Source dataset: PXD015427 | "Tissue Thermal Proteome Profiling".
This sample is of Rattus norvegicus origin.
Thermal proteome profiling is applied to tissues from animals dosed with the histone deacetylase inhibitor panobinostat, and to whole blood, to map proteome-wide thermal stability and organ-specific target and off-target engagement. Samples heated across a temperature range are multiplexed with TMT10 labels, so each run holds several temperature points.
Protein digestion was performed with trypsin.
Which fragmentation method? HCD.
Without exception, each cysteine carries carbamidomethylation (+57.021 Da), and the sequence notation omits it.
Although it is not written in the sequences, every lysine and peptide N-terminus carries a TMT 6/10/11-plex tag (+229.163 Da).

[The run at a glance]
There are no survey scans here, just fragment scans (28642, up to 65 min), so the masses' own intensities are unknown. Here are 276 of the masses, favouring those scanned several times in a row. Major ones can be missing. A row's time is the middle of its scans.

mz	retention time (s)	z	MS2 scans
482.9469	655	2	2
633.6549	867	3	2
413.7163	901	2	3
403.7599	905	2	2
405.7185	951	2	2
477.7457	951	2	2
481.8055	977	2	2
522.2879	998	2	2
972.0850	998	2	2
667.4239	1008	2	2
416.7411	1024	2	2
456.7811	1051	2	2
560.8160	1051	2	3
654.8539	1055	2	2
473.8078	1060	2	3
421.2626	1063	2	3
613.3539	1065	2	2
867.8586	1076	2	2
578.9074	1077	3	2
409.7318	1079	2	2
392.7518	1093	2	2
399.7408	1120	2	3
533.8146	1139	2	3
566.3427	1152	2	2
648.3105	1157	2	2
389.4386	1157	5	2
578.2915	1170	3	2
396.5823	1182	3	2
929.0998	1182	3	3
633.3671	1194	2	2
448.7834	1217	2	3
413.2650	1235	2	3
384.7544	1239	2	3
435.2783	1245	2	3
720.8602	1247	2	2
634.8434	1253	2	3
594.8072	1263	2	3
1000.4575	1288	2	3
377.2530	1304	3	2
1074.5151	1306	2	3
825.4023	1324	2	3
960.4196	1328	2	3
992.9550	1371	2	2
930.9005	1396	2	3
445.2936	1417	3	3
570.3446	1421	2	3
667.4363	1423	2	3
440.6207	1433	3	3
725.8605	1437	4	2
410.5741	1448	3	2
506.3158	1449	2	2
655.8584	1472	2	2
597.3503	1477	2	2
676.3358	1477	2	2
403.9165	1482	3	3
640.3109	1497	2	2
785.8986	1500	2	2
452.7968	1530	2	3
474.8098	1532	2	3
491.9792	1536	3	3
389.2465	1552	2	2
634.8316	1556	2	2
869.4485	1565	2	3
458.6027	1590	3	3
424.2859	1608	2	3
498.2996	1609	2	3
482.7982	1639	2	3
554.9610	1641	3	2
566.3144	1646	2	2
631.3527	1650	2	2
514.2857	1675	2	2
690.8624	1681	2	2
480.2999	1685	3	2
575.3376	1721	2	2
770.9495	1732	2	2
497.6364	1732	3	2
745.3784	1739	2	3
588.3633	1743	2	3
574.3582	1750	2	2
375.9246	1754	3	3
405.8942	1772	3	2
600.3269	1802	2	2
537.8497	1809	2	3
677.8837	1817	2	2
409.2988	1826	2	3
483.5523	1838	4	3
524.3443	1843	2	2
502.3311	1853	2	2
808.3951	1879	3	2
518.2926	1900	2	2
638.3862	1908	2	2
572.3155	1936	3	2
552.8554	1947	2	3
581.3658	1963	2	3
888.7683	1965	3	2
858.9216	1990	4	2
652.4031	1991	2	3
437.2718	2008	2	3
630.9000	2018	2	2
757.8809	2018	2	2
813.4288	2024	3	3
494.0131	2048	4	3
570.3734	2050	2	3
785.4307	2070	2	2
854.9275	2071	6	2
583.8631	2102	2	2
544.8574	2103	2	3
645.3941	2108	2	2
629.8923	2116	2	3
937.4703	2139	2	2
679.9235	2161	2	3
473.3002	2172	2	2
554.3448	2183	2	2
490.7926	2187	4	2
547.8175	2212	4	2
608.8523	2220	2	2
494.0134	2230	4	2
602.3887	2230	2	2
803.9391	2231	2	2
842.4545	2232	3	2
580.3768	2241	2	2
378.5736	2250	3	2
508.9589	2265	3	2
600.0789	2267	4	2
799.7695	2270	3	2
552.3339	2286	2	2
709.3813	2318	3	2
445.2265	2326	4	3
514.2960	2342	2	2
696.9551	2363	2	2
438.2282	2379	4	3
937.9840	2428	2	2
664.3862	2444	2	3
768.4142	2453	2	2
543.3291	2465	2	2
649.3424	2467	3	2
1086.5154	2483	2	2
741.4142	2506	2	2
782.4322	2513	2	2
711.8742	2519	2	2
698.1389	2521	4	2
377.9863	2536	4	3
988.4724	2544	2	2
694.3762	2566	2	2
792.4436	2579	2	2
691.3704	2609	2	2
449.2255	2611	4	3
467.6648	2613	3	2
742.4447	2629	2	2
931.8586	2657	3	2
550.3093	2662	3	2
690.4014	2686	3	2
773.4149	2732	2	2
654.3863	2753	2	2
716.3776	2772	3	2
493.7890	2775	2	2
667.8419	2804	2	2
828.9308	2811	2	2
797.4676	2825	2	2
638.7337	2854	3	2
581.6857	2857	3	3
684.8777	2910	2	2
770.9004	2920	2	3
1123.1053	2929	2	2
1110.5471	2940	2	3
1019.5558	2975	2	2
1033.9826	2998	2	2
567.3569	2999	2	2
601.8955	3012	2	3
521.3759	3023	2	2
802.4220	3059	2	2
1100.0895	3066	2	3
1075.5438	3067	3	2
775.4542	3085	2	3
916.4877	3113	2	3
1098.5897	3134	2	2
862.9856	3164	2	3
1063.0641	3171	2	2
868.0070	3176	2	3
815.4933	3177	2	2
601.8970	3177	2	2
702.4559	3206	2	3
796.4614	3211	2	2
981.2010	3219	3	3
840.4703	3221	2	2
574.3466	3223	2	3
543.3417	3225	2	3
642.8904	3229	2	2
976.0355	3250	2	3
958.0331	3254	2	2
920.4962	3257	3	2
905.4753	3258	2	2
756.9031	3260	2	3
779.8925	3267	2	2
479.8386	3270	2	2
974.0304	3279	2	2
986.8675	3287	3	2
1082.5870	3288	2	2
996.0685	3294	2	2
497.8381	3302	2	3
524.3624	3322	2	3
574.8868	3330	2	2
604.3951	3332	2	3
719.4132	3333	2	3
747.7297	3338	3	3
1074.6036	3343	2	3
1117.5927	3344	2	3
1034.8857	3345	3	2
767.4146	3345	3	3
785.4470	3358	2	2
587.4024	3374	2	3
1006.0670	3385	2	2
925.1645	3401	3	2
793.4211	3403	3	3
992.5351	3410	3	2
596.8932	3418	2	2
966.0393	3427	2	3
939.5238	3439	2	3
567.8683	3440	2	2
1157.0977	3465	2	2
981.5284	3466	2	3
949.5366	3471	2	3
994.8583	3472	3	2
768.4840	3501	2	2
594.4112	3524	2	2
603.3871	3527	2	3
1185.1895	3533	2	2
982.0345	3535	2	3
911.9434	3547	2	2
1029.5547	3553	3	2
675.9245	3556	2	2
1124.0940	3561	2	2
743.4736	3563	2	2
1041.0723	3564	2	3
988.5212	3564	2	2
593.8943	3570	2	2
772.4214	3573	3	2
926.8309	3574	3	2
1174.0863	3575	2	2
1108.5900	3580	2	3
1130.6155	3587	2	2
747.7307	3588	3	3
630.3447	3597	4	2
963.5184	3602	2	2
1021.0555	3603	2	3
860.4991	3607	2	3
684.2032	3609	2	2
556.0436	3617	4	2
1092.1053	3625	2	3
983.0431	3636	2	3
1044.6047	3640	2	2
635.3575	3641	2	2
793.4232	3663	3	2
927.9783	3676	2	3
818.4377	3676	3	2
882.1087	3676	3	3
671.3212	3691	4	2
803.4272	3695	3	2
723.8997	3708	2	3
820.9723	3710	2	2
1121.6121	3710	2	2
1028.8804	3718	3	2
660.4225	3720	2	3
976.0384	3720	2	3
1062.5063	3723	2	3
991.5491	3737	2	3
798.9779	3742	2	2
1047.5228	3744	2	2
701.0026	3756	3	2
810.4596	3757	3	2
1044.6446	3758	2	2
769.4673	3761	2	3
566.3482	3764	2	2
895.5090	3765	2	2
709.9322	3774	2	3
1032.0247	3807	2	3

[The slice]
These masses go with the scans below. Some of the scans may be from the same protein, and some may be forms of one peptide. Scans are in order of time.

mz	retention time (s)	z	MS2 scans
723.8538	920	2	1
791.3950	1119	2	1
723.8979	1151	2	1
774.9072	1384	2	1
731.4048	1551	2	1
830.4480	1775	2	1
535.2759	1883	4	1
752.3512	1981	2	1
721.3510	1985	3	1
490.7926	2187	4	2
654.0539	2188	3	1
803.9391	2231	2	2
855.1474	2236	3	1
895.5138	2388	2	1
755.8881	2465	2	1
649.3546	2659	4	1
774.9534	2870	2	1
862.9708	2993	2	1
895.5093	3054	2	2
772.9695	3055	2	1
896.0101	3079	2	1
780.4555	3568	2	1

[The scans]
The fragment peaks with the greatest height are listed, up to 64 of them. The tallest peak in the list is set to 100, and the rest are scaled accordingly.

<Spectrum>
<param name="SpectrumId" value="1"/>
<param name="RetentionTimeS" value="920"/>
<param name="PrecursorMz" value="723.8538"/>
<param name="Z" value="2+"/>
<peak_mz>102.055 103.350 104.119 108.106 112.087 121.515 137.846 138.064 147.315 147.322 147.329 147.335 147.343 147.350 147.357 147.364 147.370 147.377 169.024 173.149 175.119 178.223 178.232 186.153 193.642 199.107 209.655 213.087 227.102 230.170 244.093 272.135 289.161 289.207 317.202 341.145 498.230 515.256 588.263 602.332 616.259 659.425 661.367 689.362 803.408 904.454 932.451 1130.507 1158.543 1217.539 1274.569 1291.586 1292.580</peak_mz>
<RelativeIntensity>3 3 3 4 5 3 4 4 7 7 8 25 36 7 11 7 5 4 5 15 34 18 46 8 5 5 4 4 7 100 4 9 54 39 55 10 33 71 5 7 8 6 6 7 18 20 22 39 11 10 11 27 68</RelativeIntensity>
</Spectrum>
Interpreted peaks: E immonium = 102.055 | R-NH3 immonium = 112.087 | y1 = 175.119 | int. PT = 199.107 | int. EP = 227.102 | whole tag = 230.170 | int. NE = 244.093 | y2-NH3 = 272.135 | y2 = 289.161 | a1 = 289.207 | b1 = 317.202 | int. NEP = 341.145 | y4-NH3 = 498.230 | y4 = 515.256 | b4 = 602.332 | int. PTSSNE = 616.259 | a5 = 661.367 | b5 = 689.362 | b6 = 803.408 | a7 = 904.454 | b7 = 932.451 | y10 = 1130.507 | b9 = 1158.543
Match: SPTSSNEPENR (near certain)
Source protein: RING-type E3 ubiquitin transferase (Trim36, F1LY63)

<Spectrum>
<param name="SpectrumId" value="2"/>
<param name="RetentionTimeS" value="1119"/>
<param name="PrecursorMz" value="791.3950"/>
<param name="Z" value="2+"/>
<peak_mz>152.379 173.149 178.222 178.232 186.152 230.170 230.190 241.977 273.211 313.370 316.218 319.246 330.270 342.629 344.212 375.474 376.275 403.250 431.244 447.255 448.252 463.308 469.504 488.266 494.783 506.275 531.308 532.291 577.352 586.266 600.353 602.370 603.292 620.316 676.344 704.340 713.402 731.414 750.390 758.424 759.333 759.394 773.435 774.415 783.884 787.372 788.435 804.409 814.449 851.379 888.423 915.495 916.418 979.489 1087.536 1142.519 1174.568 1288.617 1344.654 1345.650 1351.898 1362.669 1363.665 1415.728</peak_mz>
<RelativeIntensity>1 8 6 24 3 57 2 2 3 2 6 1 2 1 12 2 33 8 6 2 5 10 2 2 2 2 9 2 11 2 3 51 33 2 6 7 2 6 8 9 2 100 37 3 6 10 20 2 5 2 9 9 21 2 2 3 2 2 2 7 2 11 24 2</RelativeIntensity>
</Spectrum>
Interpreted peaks: whole tag = 230.170 | a1 = 316.218 | b1 = 344.212 | y1 = 376.275 | a2 = 403.250 | b2 = 431.244 | b3 = 488.266 | b4-NH3 = 586.266 | y3 = 602.370 | b4 = 603.292 | a5 = 676.344 | b5 = 704.340 | y4-H2O = 713.402 | y4 = 731.414 | p-CH4SO++ = 759.394 | b6-CH4SO = 787.372 | y5-CH4SO = 814.449 | b6 = 851.379 | y6-CH4SO = 915.495 | b7-CH4SO = 916.418 | y6 = 979.489 | b9-CH4SO = 1142.519
Match: NSGDTM[+15.9949]EPEK (near certain)
Source protein: Dynein, axonemal, assembly factor 5 (Dnaaf5, A0ABK0LDA6)

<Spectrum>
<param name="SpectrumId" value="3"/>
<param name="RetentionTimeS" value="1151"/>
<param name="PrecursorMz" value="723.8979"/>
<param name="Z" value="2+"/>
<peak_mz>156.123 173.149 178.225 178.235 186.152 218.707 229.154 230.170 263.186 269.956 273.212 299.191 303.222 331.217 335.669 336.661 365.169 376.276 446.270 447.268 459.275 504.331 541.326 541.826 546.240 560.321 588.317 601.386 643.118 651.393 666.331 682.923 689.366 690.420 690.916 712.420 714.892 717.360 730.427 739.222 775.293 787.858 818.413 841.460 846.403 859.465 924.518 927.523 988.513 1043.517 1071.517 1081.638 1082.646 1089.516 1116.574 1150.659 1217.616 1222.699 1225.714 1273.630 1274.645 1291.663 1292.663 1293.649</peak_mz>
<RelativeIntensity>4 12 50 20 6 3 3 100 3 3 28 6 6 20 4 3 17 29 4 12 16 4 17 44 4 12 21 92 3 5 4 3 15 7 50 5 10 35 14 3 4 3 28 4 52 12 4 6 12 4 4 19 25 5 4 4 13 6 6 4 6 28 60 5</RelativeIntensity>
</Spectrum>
Interpreted peaks: whole tag = 230.170 | a1 = 303.222 | b1 = 331.217 | y1 = 376.276 | b2 = 459.275 | y2 = 504.331 | a3 = 560.321 | b3 = 588.317 | y3 = 601.386 | a4 = 689.366 | y4-H2O = 712.420 | p-H2O++ = 714.892 | b4 = 717.360 | y4 = 730.427 | y5-H2O = 841.460 | b5 = 846.403 | y5 = 859.465 | y6 = 988.513 | a7 = 1043.517 | b7 = 1071.517 | y7 = 1116.574
Match: TQEEEPQK (near certain)
Source protein: Intersectin 2 (Itsn2, A0A8I6A8K6)

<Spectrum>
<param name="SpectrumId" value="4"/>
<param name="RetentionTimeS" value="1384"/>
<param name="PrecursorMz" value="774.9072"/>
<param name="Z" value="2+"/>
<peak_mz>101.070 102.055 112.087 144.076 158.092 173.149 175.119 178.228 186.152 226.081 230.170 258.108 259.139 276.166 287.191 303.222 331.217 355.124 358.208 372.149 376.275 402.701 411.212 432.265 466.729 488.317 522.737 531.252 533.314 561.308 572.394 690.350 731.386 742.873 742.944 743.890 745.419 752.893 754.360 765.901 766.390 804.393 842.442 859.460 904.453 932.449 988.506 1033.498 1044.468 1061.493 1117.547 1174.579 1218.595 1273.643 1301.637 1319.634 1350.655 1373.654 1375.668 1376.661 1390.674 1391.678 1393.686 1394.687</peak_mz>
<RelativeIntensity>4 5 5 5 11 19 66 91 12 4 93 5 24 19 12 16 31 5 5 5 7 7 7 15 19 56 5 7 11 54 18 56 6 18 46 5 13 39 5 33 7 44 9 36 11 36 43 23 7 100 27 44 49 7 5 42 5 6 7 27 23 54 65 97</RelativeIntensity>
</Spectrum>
Interpreted peaks: Q immonium = 101.070 | E immonium = 102.055 | R-NH3 immonium = 112.087 | y1-NH3 = 158.092 | y1 = 175.119 | whole tag = 230.170 | int. QE = 258.108 | y2-NH3 = 259.139 | y2 = 276.166 | a1 = 303.222 | b1 = 331.217 | y3-NH3 = 358.208 | int. ENQ = 372.149 | b2 = 432.265 | y4 = 488.317 | a3 = 533.314 | b3 = 561.308 | b4 = 690.350 | y6 = 745.419 | p-H2O++ = 765.901 | p-NH3++ = 766.390 | b5 = 804.393 | y7-NH3 = 842.442 | y7 = 859.460 | a6 = 904.453 | b6 = 932.449 | y8 = 988.506 | a7 = 1033.498 | b7-NH3 = 1044.468 | b7 = 1061.493 | y9 = 1117.547 | b8 = 1174.579 | y10 = 1218.595 | b9 = 1273.643
Match: TTEENQELVTR (near certain)
Source protein: Autophagy-related protein 16-1 (Atg16l1, A0A0G2K9U6)

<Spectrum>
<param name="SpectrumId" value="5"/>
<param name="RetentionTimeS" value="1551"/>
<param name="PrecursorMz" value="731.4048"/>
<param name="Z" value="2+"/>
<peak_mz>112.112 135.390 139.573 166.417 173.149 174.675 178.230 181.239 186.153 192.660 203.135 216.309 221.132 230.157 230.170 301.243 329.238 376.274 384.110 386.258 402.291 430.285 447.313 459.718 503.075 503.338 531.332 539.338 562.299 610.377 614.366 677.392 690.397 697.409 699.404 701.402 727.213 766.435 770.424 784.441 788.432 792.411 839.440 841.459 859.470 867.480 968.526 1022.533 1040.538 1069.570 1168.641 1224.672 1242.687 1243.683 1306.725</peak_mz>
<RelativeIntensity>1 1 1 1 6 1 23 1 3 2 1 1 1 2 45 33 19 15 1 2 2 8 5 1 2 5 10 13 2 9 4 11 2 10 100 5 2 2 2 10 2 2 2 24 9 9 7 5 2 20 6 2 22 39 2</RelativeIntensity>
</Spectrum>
Interpreted peaks: whole tag = 230.170 | a1 = 301.243 | b1 = 329.238 | y1 = 376.274 | a2 = 402.291 | b2 = 430.285 | a3 = 503.338 | b3 = 531.332 | y2 = 539.338 | y3 = 610.377 | b4-CH4SO = 614.366 | y4 = 697.409 | p-CH4SO++ = 699.404 | b5-CH4SO = 701.402 | y5-H2O = 766.435 | y5 = 784.441 | b6-CH4SO = 788.432 | b7-CH4SO = 859.470 | y6-CH4SO = 867.480 | y7-CH4SO = 968.526 | b8-CH4SO = 1022.533 | y8-CH4SO = 1069.570
Match: VTTM[+15.9949]SSAYK (near certain)
Source protein: RING-type E3 ubiquitin transferase (Trim36, F1LY63)

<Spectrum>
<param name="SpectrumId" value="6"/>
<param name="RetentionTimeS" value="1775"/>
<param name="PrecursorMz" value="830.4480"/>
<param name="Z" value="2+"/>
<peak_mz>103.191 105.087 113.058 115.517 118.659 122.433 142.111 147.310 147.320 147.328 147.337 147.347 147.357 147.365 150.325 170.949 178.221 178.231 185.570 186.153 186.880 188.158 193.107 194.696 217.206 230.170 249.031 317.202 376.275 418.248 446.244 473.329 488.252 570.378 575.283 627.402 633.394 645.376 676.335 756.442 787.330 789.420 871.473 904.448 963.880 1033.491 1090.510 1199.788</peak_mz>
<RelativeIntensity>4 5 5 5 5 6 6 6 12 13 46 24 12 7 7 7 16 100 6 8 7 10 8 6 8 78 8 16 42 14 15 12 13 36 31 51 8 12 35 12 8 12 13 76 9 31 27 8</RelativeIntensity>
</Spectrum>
Interpreted peaks: whole tag = 230.170 | b1 = 317.202 | y1 = 376.275 | a2 = 418.248 | b2 = 446.244 | y2 = 473.329 | y3 = 570.378 | b3 = 575.283 | y4 = 627.402 | b4 = 676.335 | y5 = 756.442 | b5 = 789.420 | y6 = 871.473 | b6 = 904.448 | b7 = 1033.491 | b8 = 1090.510
Match: SEETLDEGPPK (near certain)
Source protein: peptidylprolyl isomerase (Fkbp3, A6HBS9)

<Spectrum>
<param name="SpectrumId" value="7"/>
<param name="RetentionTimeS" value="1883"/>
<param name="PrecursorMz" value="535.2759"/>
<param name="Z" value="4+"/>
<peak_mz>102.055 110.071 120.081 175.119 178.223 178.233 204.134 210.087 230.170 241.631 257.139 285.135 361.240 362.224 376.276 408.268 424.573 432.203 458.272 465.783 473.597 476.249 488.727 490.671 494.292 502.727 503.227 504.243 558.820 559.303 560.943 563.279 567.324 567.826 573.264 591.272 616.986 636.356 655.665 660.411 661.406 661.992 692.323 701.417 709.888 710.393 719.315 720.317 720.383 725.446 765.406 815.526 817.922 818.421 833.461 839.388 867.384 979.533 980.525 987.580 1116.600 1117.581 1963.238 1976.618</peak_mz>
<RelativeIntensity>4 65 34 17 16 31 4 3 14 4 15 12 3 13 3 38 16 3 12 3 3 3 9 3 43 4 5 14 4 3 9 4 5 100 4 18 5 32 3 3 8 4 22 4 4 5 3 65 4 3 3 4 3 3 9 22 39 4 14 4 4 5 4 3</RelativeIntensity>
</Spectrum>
Interpreted peaks: E immonium = 102.055 | H immonium = 110.071 | F immonium = 120.081 | y1 = 175.119 | whole tag = 230.170 | int. FH-CO = 257.139 | int. FH = 285.135 | y5++ = 408.268 | y9+++ = 424.573 | int. FHF = 432.203 | y4 = 458.272 | y6++ = 465.783 | y10+++ = 473.597 | a3 = 476.249 | y7++ = 494.292 | b7++ = 502.727 | b7++ isotope = 503.227 | b3 = 504.243 | y8-H2O++ = 558.820 | b11+++ = 560.943 | a4 = 563.279 | y8++ = 567.826 | b4-H2O = 573.264 | b4 = 591.272 | y9++ = 636.356 | a5 = 692.323 | y10++ = 709.888 | y10++ isotope = 710.393 | b5 = 720.317 | y11-H2O++ = 765.406 | y5 = 815.526 | y12++ = 817.922 | y12++ isotope = 818.421 | a6 = 839.388 | b6 = 867.384 | y7 = 987.580
Match: GGCSEFHFGDKPVSR (near certain)
Source protein: Structural maintenance of chromosomes protein (Smc1b, D3ZE73)

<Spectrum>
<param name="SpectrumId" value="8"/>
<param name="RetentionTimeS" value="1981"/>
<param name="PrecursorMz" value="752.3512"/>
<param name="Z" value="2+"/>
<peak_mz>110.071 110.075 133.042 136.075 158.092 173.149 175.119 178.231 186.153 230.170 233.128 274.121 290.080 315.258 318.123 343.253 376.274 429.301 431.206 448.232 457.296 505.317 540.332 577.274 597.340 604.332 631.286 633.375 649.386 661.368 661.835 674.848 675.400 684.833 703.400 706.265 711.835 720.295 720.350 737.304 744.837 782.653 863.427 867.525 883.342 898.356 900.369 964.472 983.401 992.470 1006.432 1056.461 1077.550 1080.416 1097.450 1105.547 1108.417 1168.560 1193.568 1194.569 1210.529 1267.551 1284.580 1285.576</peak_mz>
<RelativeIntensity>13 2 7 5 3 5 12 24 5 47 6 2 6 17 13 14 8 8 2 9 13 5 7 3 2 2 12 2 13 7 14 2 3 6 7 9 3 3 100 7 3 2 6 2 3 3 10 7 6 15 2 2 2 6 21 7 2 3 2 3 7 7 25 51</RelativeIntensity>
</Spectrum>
Interpreted peaks: C(cam) immonium = 133.042 | Y immonium = 136.075 | y1-NH3 = 158.092 | y1 = 175.119 | whole tag = 230.170 | a1 = 315.258 | y2-NH3 = 318.123 | b1 = 343.253 | a2 = 429.301 | y3-NH3 = 431.206 | y3 = 448.232 | b2 = 457.296 | b3-CH4SO = 540.332 | y4 = 577.274 | b3 = 604.332 | b4-CH4SO = 703.400 | p-CH4SO++ = 720.350 | y5 = 737.304 | b5-CH4SO = 863.427 | y6-NH3 = 883.342 | y6 = 900.369 | y7-CH4SO = 983.401 | b6-CH4SO = 992.470 | b6 = 1056.461 | y8-CH4SO = 1097.450 | b7-CH4SO = 1105.547
Match: INM[+15.9949]YCELCR (near certain)
Source protein: RING-type E3 ubiquitin transferase (Trim36, F1LY63)

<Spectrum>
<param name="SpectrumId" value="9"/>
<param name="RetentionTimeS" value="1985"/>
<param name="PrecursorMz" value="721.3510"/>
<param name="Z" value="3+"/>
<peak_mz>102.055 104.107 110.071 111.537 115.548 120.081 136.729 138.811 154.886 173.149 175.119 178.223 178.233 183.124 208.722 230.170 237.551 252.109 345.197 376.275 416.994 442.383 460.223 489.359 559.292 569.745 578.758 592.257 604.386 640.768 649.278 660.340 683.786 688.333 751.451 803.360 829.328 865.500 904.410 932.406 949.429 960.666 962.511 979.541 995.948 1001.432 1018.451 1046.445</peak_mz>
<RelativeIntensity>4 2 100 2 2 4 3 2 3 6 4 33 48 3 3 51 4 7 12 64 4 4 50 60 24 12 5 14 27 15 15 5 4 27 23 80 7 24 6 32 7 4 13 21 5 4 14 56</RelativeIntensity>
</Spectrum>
Interpreted peaks: E immonium = 102.055 | H immonium = 110.071 | F immonium = 120.081 | whole tag = 230.170 | int. NH = 252.109 | b1 = 345.197 | y1 = 376.275 | b2 = 460.223 | y2 = 489.359 | b3 = 559.292 | b8++ = 592.257 | y3 = 604.386 | b9-NH3++ = 640.768 | b9++ = 649.278 | a4 = 660.340 | b4 = 688.333 | y4 = 751.451 | b5 = 803.360 | y5 = 865.500 | a6 = 904.410 | b6 = 932.406 | y6-NH3 = 962.511 | y6 = 979.541 | a7 = 1018.451 | b7 = 1046.445
Match: DDVEDENHNNFDIK (near certain)
Source protein: HORMA domain-containing protein 1 (Hormad1, D3ZWE7)

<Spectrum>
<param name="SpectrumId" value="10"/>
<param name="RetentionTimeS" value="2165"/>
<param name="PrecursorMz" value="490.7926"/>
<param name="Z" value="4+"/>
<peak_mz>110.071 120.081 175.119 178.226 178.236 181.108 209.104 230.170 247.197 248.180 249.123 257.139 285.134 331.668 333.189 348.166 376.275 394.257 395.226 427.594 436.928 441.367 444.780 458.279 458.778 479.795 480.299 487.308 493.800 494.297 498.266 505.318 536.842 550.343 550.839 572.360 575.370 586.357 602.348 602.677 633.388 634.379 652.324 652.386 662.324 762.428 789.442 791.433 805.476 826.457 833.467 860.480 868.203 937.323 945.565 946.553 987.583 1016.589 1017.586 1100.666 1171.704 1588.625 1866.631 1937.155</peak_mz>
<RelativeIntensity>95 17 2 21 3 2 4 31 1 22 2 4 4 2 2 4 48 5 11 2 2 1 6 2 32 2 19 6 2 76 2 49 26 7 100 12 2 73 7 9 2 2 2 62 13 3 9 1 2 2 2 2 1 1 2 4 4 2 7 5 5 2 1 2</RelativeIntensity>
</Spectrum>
Interpreted peaks: H immonium = 110.071 | F immonium = 120.081 | int. AH-CO = 181.108 | int. AH = 209.104 | whole tag = 230.170 | int. HF-CO = 257.139 | int. HF = 285.134 | y1 = 376.275 | b3++ = 394.257 | y4++ = 395.226 | b8+++ = 436.928 | b4++ = 458.778 | y2-H2O = 487.308 | b5++ = 494.297 | y2 = 505.318 | b6++ = 550.839 | b7++ = 586.357 | y3-H2O = 634.379 | y3 = 652.386 | y4 = 789.442 | y5 = 860.480 | b5 = 987.583 | b6 = 1100.666 | b7 = 1171.704
Match: AKEEALAHFEK (near certain)
Source protein: RING-type E3 ubiquitin transferase (Trim36, F1LY63)

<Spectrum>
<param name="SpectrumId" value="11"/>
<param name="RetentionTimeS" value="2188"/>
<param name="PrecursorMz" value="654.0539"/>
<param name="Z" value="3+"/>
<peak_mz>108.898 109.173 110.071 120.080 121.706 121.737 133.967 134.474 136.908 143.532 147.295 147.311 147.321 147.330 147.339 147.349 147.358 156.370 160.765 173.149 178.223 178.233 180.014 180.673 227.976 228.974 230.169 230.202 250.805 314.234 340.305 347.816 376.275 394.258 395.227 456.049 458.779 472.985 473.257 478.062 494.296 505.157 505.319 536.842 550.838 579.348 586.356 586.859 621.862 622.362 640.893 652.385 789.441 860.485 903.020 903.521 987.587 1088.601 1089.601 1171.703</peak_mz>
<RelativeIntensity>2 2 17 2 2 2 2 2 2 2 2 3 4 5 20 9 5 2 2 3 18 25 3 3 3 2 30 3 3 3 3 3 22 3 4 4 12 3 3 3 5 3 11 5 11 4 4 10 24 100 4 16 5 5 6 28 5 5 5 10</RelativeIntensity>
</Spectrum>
Same neutral mass as scan 10, at another charge and at about the same time. The peaks in common include that scan's b7, b7++, y1, y2, y3, y4, y4++ and y5.
Interpreted peaks: H immonium = 110.071 | F immonium = 120.080 | whole tag = 230.169 | y1 = 376.275 | b3++ = 394.258 | y4++ = 395.227 | b4++ = 458.779 | b5++ = 494.296 | y2 = 505.319 | b6++ = 550.838 | b7++ = 586.356 | y3 = 652.385 | y4 = 789.441 | y5 = 860.485 | b5 = 987.587 | b7 = 1171.703
Match: AKEEALAHFEK (near certain)
Source protein: RING-type E3 ubiquitin transferase (Trim36, F1LY63)

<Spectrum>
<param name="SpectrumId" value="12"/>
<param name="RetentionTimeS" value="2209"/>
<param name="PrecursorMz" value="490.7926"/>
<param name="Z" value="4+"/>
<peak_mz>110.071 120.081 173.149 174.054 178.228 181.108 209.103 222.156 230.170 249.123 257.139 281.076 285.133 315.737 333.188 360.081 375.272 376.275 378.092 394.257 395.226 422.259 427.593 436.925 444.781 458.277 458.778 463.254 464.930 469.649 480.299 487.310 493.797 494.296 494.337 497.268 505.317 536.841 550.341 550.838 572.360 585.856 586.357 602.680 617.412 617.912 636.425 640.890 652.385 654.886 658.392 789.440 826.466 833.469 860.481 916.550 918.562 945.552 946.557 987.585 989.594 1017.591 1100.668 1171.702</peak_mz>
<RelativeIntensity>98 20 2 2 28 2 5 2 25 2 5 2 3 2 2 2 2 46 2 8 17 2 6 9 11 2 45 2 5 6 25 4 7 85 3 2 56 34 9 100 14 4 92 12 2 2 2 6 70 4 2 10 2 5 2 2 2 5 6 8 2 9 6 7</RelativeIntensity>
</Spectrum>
Same precursor as scan 10. Shared peaks include scan 10's b7++, b8+++, y1, y2, y3, y4, y4++ and y5.
Interpreted peaks: H immonium = 110.071 | F immonium = 120.081 | int. AH-CO = 181.108 | int. AH = 209.103 | whole tag = 230.170 | int. HF-CO = 257.139 | int. HF = 285.133 | y1 = 376.275 | b3++ = 394.257 | y4++ = 395.226 | b8+++ = 436.925 | b4++ = 458.778 | y2-H2O = 487.310 | b5++ = 494.296 | y2 = 505.317 | b6++ = 550.838 | b7++ = 586.357 | y3 = 652.385 | b8++ = 654.886 | y4 = 789.440 | y5 = 860.481 | b4 = 916.550 | b5 = 987.585 | b6 = 1100.668 | b7 = 1171.702
Match: AKEEALAHFEK (near certain)
Source protein: RING-type E3 ubiquitin transferase (Trim36, F1LY63)

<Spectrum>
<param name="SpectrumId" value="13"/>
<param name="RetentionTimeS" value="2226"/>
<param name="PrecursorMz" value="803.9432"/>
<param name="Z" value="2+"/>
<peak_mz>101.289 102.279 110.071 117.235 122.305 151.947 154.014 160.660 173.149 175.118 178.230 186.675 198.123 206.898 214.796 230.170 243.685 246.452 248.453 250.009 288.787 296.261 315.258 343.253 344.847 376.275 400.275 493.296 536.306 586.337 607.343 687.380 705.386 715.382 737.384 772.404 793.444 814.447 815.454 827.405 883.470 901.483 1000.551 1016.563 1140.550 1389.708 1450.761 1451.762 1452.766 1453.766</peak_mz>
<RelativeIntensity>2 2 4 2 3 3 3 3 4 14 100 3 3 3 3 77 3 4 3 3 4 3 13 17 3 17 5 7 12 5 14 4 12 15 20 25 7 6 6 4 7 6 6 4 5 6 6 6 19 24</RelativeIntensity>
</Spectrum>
Interpreted peaks: whole tag = 230.170 | a1 = 315.258 | b1 = 343.253 | y1 = 376.275 | b2 = 400.275 | y2 = 536.306 | b4 = 586.337 | y3 = 607.343 | b5 = 715.382 | y5 = 793.444 | b6 = 814.447 | b7-H2O = 883.470 | b7 = 901.483 | b8 = 1000.551
Match: LGGEEVSVACK (very likely)
Source protein: Alpha-2-HS-glycoprotein (Ahsg, P24090)

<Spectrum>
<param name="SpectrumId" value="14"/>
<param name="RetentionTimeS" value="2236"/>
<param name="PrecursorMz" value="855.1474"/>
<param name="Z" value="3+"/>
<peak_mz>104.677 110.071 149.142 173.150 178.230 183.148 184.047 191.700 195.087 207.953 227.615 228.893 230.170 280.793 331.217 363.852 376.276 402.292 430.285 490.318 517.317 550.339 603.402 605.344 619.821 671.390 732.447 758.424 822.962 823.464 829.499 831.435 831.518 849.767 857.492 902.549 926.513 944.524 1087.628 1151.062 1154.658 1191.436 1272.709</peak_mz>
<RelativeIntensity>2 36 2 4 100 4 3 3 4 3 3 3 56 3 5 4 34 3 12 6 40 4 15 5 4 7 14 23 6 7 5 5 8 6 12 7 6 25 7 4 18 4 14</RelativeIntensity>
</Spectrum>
Interpreted peaks: H immonium = 110.071 | int. HG = 195.087 | whole tag = 230.170 | b1 = 331.217 | y1 = 376.276 | a2 = 402.292 | b2 = 430.285 | b3 = 517.317 | y3 = 603.402 | b5 = 671.390 | y4 = 732.447 | b6 = 758.424 | a7 = 829.499 | b15++ = 831.435 | y5 = 831.518 | b7 = 857.492 | y6 = 902.549 | b8-H2O = 926.513 | b8 = 944.524 | y8 = 1087.628 | b10 = 1154.658 | y10 = 1272.709
Match: TVSPGSVSPIHGQGQAVENLK (near certain)
Source protein: Intersectin 2 (Itsn2, A0A8I6A8K6)

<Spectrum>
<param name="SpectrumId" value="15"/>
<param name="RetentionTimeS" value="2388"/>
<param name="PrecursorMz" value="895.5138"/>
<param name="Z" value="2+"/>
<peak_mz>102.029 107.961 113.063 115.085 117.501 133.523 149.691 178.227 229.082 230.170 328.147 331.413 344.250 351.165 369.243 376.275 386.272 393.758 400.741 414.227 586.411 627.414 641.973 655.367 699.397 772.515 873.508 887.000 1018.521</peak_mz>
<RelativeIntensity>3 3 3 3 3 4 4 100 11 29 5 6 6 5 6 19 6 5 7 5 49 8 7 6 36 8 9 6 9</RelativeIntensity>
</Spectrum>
Interpreted peaks: whole tag = 230.170 | y1 = 376.275 | b1 = 386.272 | y3 = 586.411 | b4 = 699.397 | y5 = 772.515 | p-NH3++ = 887.000 | b7 = 1018.521
Match: RTPDGFDSVPLK (very likely)
Source protein: Endosome/lysosome-associated apoptosis and autophagy regulator 1 (Elapor1, B2RYC5)

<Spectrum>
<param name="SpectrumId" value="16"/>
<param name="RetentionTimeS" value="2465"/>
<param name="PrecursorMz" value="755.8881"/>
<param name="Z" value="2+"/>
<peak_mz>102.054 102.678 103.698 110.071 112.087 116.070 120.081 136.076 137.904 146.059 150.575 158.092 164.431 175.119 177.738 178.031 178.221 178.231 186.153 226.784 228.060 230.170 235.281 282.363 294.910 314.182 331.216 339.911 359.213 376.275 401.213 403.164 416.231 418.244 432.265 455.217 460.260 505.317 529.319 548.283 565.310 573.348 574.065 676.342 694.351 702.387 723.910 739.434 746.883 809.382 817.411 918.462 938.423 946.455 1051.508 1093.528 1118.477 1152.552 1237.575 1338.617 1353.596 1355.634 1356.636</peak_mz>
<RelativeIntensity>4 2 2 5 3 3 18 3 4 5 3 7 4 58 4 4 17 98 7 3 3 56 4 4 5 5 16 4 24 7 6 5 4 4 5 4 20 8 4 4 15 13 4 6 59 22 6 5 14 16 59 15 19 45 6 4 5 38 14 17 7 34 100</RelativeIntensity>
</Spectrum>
Interpreted peaks: E immonium = 102.054 | R-NH3 immonium = 112.087 | F immonium = 120.081 | y1-NH3 = 158.092 | y1 = 175.119 | whole tag = 230.170 | y3-NH3 = 314.182 | a1 = 331.216 | b1 = 359.213 | y4-NH3 = 401.213 | y4 = 418.244 | a2 = 432.265 | b2 = 460.260 | y5-NH3 = 548.283 | y5 = 565.310 | b3 = 573.348 | y6-H2O = 676.342 | y6 = 694.351 | b4 = 702.387 | p-H2O++ = 746.883 | y7 = 809.382 | b5 = 817.411 | a6 = 918.462 | y8 = 938.423 | b6 = 946.455 | y9 = 1051.508 | b7 = 1093.528 | y10 = 1152.552 | b9 = 1237.575
Match: ETLEDEFSGVR (very likely)
Source protein: TUB like protein 2 (Tulp2, A0A8I6G891)

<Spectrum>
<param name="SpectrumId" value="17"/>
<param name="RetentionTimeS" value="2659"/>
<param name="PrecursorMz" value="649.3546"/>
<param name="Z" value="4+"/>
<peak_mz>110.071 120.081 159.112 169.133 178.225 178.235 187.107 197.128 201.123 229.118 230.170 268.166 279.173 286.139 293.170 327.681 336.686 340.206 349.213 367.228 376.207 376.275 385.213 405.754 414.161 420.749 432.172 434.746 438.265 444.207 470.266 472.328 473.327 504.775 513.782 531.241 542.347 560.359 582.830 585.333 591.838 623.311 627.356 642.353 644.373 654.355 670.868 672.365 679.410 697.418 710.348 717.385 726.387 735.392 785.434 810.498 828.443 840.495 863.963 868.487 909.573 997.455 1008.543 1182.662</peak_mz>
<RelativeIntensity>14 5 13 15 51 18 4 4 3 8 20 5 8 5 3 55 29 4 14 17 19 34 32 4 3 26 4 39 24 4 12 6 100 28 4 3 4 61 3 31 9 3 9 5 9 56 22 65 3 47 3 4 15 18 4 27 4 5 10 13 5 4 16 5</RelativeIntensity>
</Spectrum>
Interpreted peaks: H immonium = 110.071 | F immonium = 120.081 | int. SV-CO = 159.112 | int. PV-CO = 169.133 | int. SV = 187.107 | int. PV = 197.128 | int. VE-CO = 201.123 | int. VE = 229.118 | whole tag = 230.170 | int. PVA = 268.166 | int. GEV = 286.139 | b3++ = 293.170 | b4-H2O++ = 327.681 | b4++ = 336.686 | y4-H2O++ = 340.206 | y4++ = 349.213 | b1 = 367.228 | b5-H2O++ = 376.207 | y1 = 376.275 | b5++ = 385.213 | y5++ = 405.754 | b6++ = 434.746 | b2 = 438.265 | b7++ = 470.266 | y2 = 473.327 | b8-H2O++ = 504.775 | b8++ = 513.782 | y3-H2O = 542.347 | y3 = 560.359 | y9-H2O++ = 582.830 | b3 = 585.333 | y9++ = 591.838 | y10++ = 627.356 | a4 = 644.373 | b4-H2O = 654.355 | y11++ = 670.868 | b4 = 672.365 | y4-H2O = 679.410 | y4 = 697.418 | y12-H2O++ = 726.387 | y12++ = 735.392 | y5 = 810.498 | y14++ = 828.443 | a6 = 840.495 | y15++ = 863.963 | b6 = 868.487 | y6 = 909.573 | b8-H2O = 1008.543 | y9 = 1182.662
Match: HAFSPVASVESASGEVLHSPK (near certain)
Source protein: Alpha-2-HS-glycoprotein (Ahsg, P24090)

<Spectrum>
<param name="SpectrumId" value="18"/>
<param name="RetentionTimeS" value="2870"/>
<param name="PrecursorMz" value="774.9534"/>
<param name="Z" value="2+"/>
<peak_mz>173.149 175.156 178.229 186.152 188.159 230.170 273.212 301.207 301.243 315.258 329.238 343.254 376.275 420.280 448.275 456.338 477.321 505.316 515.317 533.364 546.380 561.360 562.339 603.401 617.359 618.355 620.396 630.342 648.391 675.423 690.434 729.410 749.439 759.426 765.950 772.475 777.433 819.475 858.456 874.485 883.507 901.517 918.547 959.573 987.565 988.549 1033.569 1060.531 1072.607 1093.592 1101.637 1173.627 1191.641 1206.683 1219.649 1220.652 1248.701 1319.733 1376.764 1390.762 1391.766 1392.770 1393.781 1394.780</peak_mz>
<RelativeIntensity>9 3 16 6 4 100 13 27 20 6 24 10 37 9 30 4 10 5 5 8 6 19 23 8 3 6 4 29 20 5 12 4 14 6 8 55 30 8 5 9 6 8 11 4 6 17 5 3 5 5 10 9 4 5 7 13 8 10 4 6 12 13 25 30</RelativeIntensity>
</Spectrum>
Interpreted peaks: whole tag = 230.170 | a1 = 273.212 | b1 = 301.207 | y1 = 376.275 | a2 = 420.280 | b2 = 448.275 | y2 = 505.316 | a3 = 533.364 | b3 = 561.360 | y3 = 562.339 | a4 = 620.396 | b4 = 648.391 | y4 = 675.423 | a5 = 749.439 | b5-H2O = 759.426 | p-H2O++ = 765.950 | y5 = 772.475 | b5 = 777.433 | b6 = 874.485 | y6-H2O = 883.507 | y6 = 901.517 | a7 = 959.573 | b7 = 987.565 | y7 = 988.549 | y8 = 1101.637 | b9 = 1173.627 | y9 = 1248.701
Match: AFLSEPIGEK (near certain)
Source protein: BANF family member 2 (Banf2, D4A728)

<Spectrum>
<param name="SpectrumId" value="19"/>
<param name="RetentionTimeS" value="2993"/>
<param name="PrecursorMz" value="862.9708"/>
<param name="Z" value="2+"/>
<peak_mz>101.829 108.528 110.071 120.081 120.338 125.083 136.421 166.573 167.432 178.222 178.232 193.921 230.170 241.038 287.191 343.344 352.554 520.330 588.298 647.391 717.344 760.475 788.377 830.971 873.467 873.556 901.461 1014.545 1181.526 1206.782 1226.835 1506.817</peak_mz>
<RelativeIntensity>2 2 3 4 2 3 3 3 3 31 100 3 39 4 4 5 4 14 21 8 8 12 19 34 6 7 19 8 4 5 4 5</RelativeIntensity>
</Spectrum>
Interpreted peaks: whole tag = 230.170 | b1 = 287.191 | b3 = 588.298 | y4-CH4SO = 647.391 | b4 = 717.344 | y5-CH4SO = 760.475 | b5 = 788.377 | p-CH4SO++ = 830.971 | a6 = 873.467 | y6-CH4SO = 873.556 | b6 = 901.461 | b7 = 1014.545
Match: GWDEALLTM[+15.9949]SK (near certain)
Source protein: peptidylprolyl isomerase (Fkbp3, A6HBS9)

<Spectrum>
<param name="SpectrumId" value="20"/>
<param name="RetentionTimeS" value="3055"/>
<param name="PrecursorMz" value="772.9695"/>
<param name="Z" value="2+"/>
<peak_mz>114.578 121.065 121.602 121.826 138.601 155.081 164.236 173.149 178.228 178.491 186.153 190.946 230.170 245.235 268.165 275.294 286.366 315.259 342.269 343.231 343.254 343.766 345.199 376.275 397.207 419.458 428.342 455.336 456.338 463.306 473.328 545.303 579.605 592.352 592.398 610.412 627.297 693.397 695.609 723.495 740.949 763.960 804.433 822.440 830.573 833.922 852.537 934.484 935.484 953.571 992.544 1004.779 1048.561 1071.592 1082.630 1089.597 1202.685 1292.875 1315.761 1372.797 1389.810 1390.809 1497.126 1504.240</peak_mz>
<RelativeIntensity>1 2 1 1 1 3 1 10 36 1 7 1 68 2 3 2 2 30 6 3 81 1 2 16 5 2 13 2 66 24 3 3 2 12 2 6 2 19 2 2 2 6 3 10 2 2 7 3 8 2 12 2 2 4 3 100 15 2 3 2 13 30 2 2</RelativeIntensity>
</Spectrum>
Interpreted peaks: int. PG = 155.081 | whole tag = 230.170 | int. LPG = 268.165 | a1 = 315.259 | b1 = 343.254 | y1 = 376.275 | int. PGLE = 397.207 | a2 = 428.342 | b2 = 456.338 | y2 = 463.306 | y8++ = 545.303 | y3 = 592.352 | b4-H2O = 592.398 | b4 = 610.412 | int. PGLETE = 627.297 | y4 = 693.397 | b5 = 723.495 | p-H2O++ = 763.960 | y5-H2O = 804.433 | y5 = 822.440 | b6 = 852.537 | y7 = 992.544 | y8-H2O = 1071.592 | b8 = 1082.630 | y8 = 1089.597 | y9 = 1202.685
Match: LLPGLETESK (near certain)
Source protein: Dynein, axonemal, assembly factor 5 (Dnaaf5, A0ABK0LDA6)

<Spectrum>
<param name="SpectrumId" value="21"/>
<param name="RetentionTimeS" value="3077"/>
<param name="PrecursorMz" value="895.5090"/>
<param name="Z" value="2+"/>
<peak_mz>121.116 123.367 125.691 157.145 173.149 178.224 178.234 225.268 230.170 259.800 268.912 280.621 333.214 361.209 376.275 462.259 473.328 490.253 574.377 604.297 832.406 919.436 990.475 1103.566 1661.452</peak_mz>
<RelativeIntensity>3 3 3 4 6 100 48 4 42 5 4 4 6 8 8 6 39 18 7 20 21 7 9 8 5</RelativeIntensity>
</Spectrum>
Interpreted peaks: whole tag = 230.170 | a1 = 333.214 | b1 = 361.209 | y1 = 376.275 | a2 = 462.259 | y2 = 473.328 | b2 = 490.253 | y3 = 574.377 | b3 = 604.297 | b5 = 832.406 | b6 = 919.436 | b7 = 990.475 | b8 = 1103.566
Match: MENIDSAILTPK (near certain)
Source protein: HORMA domain-containing protein 1 (Hormad1, D3ZWE7)

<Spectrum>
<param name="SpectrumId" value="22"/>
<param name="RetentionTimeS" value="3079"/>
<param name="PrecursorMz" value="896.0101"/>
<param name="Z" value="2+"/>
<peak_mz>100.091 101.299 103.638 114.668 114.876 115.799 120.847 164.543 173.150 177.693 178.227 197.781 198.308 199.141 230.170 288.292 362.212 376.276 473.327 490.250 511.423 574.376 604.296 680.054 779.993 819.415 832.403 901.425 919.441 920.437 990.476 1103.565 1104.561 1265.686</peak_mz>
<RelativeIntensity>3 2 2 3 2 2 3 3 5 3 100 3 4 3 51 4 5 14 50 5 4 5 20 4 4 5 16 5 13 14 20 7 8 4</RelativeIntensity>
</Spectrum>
Interpreted peaks: whole tag = 230.170 | y1 = 376.276 | y2 = 473.327 | b2 = 490.250 | y3 = 574.376 | b3 = 604.296 | b5 = 832.403 | b6-H2O = 901.425 | b6 = 919.441 | b6 isotope = 920.437 | b7 = 990.476 | b8 = 1103.565 | b8 isotope = 1104.561
Match: MENIDSAILTPK at M+1 (near certain)
Source protein: HORMA domain-containing protein 1 (Hormad1, D3ZWE7)

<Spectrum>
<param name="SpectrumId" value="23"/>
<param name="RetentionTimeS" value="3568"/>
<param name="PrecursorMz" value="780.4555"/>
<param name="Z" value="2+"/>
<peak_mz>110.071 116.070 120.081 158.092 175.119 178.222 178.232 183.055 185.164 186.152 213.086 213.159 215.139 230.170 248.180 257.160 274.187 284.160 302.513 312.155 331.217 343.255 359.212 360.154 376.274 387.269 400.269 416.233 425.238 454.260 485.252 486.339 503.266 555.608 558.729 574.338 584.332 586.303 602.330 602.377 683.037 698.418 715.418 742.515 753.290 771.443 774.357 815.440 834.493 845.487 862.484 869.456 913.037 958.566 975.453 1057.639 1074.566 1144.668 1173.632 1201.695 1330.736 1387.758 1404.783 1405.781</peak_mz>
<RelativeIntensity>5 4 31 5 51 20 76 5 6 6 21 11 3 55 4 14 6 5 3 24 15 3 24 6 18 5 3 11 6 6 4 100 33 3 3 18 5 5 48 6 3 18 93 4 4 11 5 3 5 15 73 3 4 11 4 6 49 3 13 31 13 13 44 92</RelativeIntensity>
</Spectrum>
Interpreted peaks: F immonium = 120.081 | y1-NH3 = 158.092 | y1 = 175.119 | int. VL-CO = 185.164 | int. PD = 213.086 | int. VL = 213.159 | whole tag = 230.170 | y2-NH3 = 257.160 | y2 = 274.187 | int. PDV = 312.155 | a1 = 331.217 | b1 = 359.212 | int. FPD = 360.154 | y3 = 387.269 | b2 = 416.233 | int. PDVL = 425.238 | b3-H2O = 485.252 | y4 = 486.339 | b3 = 503.266 | a4 = 574.338 | b4 = 602.330 | y6 = 698.418 | b5 = 715.418 | p-H2O++ = 771.443 | a6 = 834.493 | y7 = 845.487 | b6 = 862.484 | y8 = 958.566 | y9 = 1057.639 | b8 = 1074.566 | y10 = 1144.668 | b9 = 1173.632 | y11 = 1201.695
Match: EGSVLFPDVLVR (near certain)
Source protein: Dynein, axonemal, assembly factor 5 (Dnaaf5, A0ABK0LDA6)

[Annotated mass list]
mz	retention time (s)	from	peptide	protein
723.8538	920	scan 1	SPTSSNEPENR	Trim36
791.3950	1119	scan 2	NSGDTM[+15.9949]EPEK	Dnaaf5
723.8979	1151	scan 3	TQEEEPQK	Itsn2
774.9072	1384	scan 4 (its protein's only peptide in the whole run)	TTEENQELVTR	Atg16l1 (rests on one peptide)
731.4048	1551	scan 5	VTTM[+15.9949]SSAYK	Trim36
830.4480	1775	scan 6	SEETLDEGPPK	Fkbp3
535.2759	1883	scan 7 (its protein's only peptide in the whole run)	GGCSEFHFGDKPVSR	Smc1b (rests on one peptide)
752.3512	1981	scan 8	INM[+15.9949]YCELCR	Trim36
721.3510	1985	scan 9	DDVEDENHNNFDIK	Hormad1
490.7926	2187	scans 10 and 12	AKEEALAHFEK	Trim36
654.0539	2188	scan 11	AKEEALAHFEK	Trim36
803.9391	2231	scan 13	LGGEEVSVACK	Ahsg
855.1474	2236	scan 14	TVSPGSVSPIHGQGQAVENLK	Itsn2
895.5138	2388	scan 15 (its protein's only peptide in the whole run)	RTPDGFDSVPLK	Elapor1 (rests on one peptide)
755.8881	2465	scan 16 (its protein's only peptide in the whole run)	ETLEDEFSGVR	Tulp2 (rests on one peptide)
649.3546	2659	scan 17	HAFSPVASVESASGEVLHSPK	Ahsg
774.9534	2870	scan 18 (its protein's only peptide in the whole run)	AFLSEPIGEK	Banf2 (rests on one peptide)
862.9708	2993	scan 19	GWDEALLTM[+15.9949]SK	Fkbp3
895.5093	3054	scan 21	MENIDSAILTPK	Hormad1
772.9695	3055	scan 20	LLPGLETESK	Dnaaf5
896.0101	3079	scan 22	MENIDSAILTPK at M+1	Hormad1
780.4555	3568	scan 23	EGSVLFPDVLVR	Dnaaf5

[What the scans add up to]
- Scans 1, 5, 8, 10, 11 and 12: 4 peptides of RING-type E3 ubiquitin transferase (Trim36, F1LY63). These scans cover residues 220-228, 246-254, 295-305 and 649-659 of its 729 residues.
- Scans 2, 20 and 23: 3 peptides of Dynein, axonemal, assembly factor 5 (Dnaaf5, A0ABK0LDA6). These scans cover residues 29-38, 727-736 and 811-822 of its 851 residues.
- Scans 3 and 14: 2 peptides of Intersectin 2 (Itsn2, A0A8I6A8K6). These scans cover residues 351-358 and 901-921 of its 1716 residues.
- Scans 6 and 19: 2 peptides of peptidylprolyl isomerase (Fkbp3, A6HBS9). These scans cover residues 100-110 and 174-184 of its 224 residues.
- Scans 9, 21 and 22: 2 peptides of HORMA domain-containing protein 1 (Hormad1, D3ZWE7). These scans cover residues 234-245 and 259-272 of its 392 residues.
- Scans 13 and 17: 2 peptides of Alpha-2-HS-glycoprotein (Ahsg, P24090). These scans cover residues 238-248 and 306-326 of its 352 residues.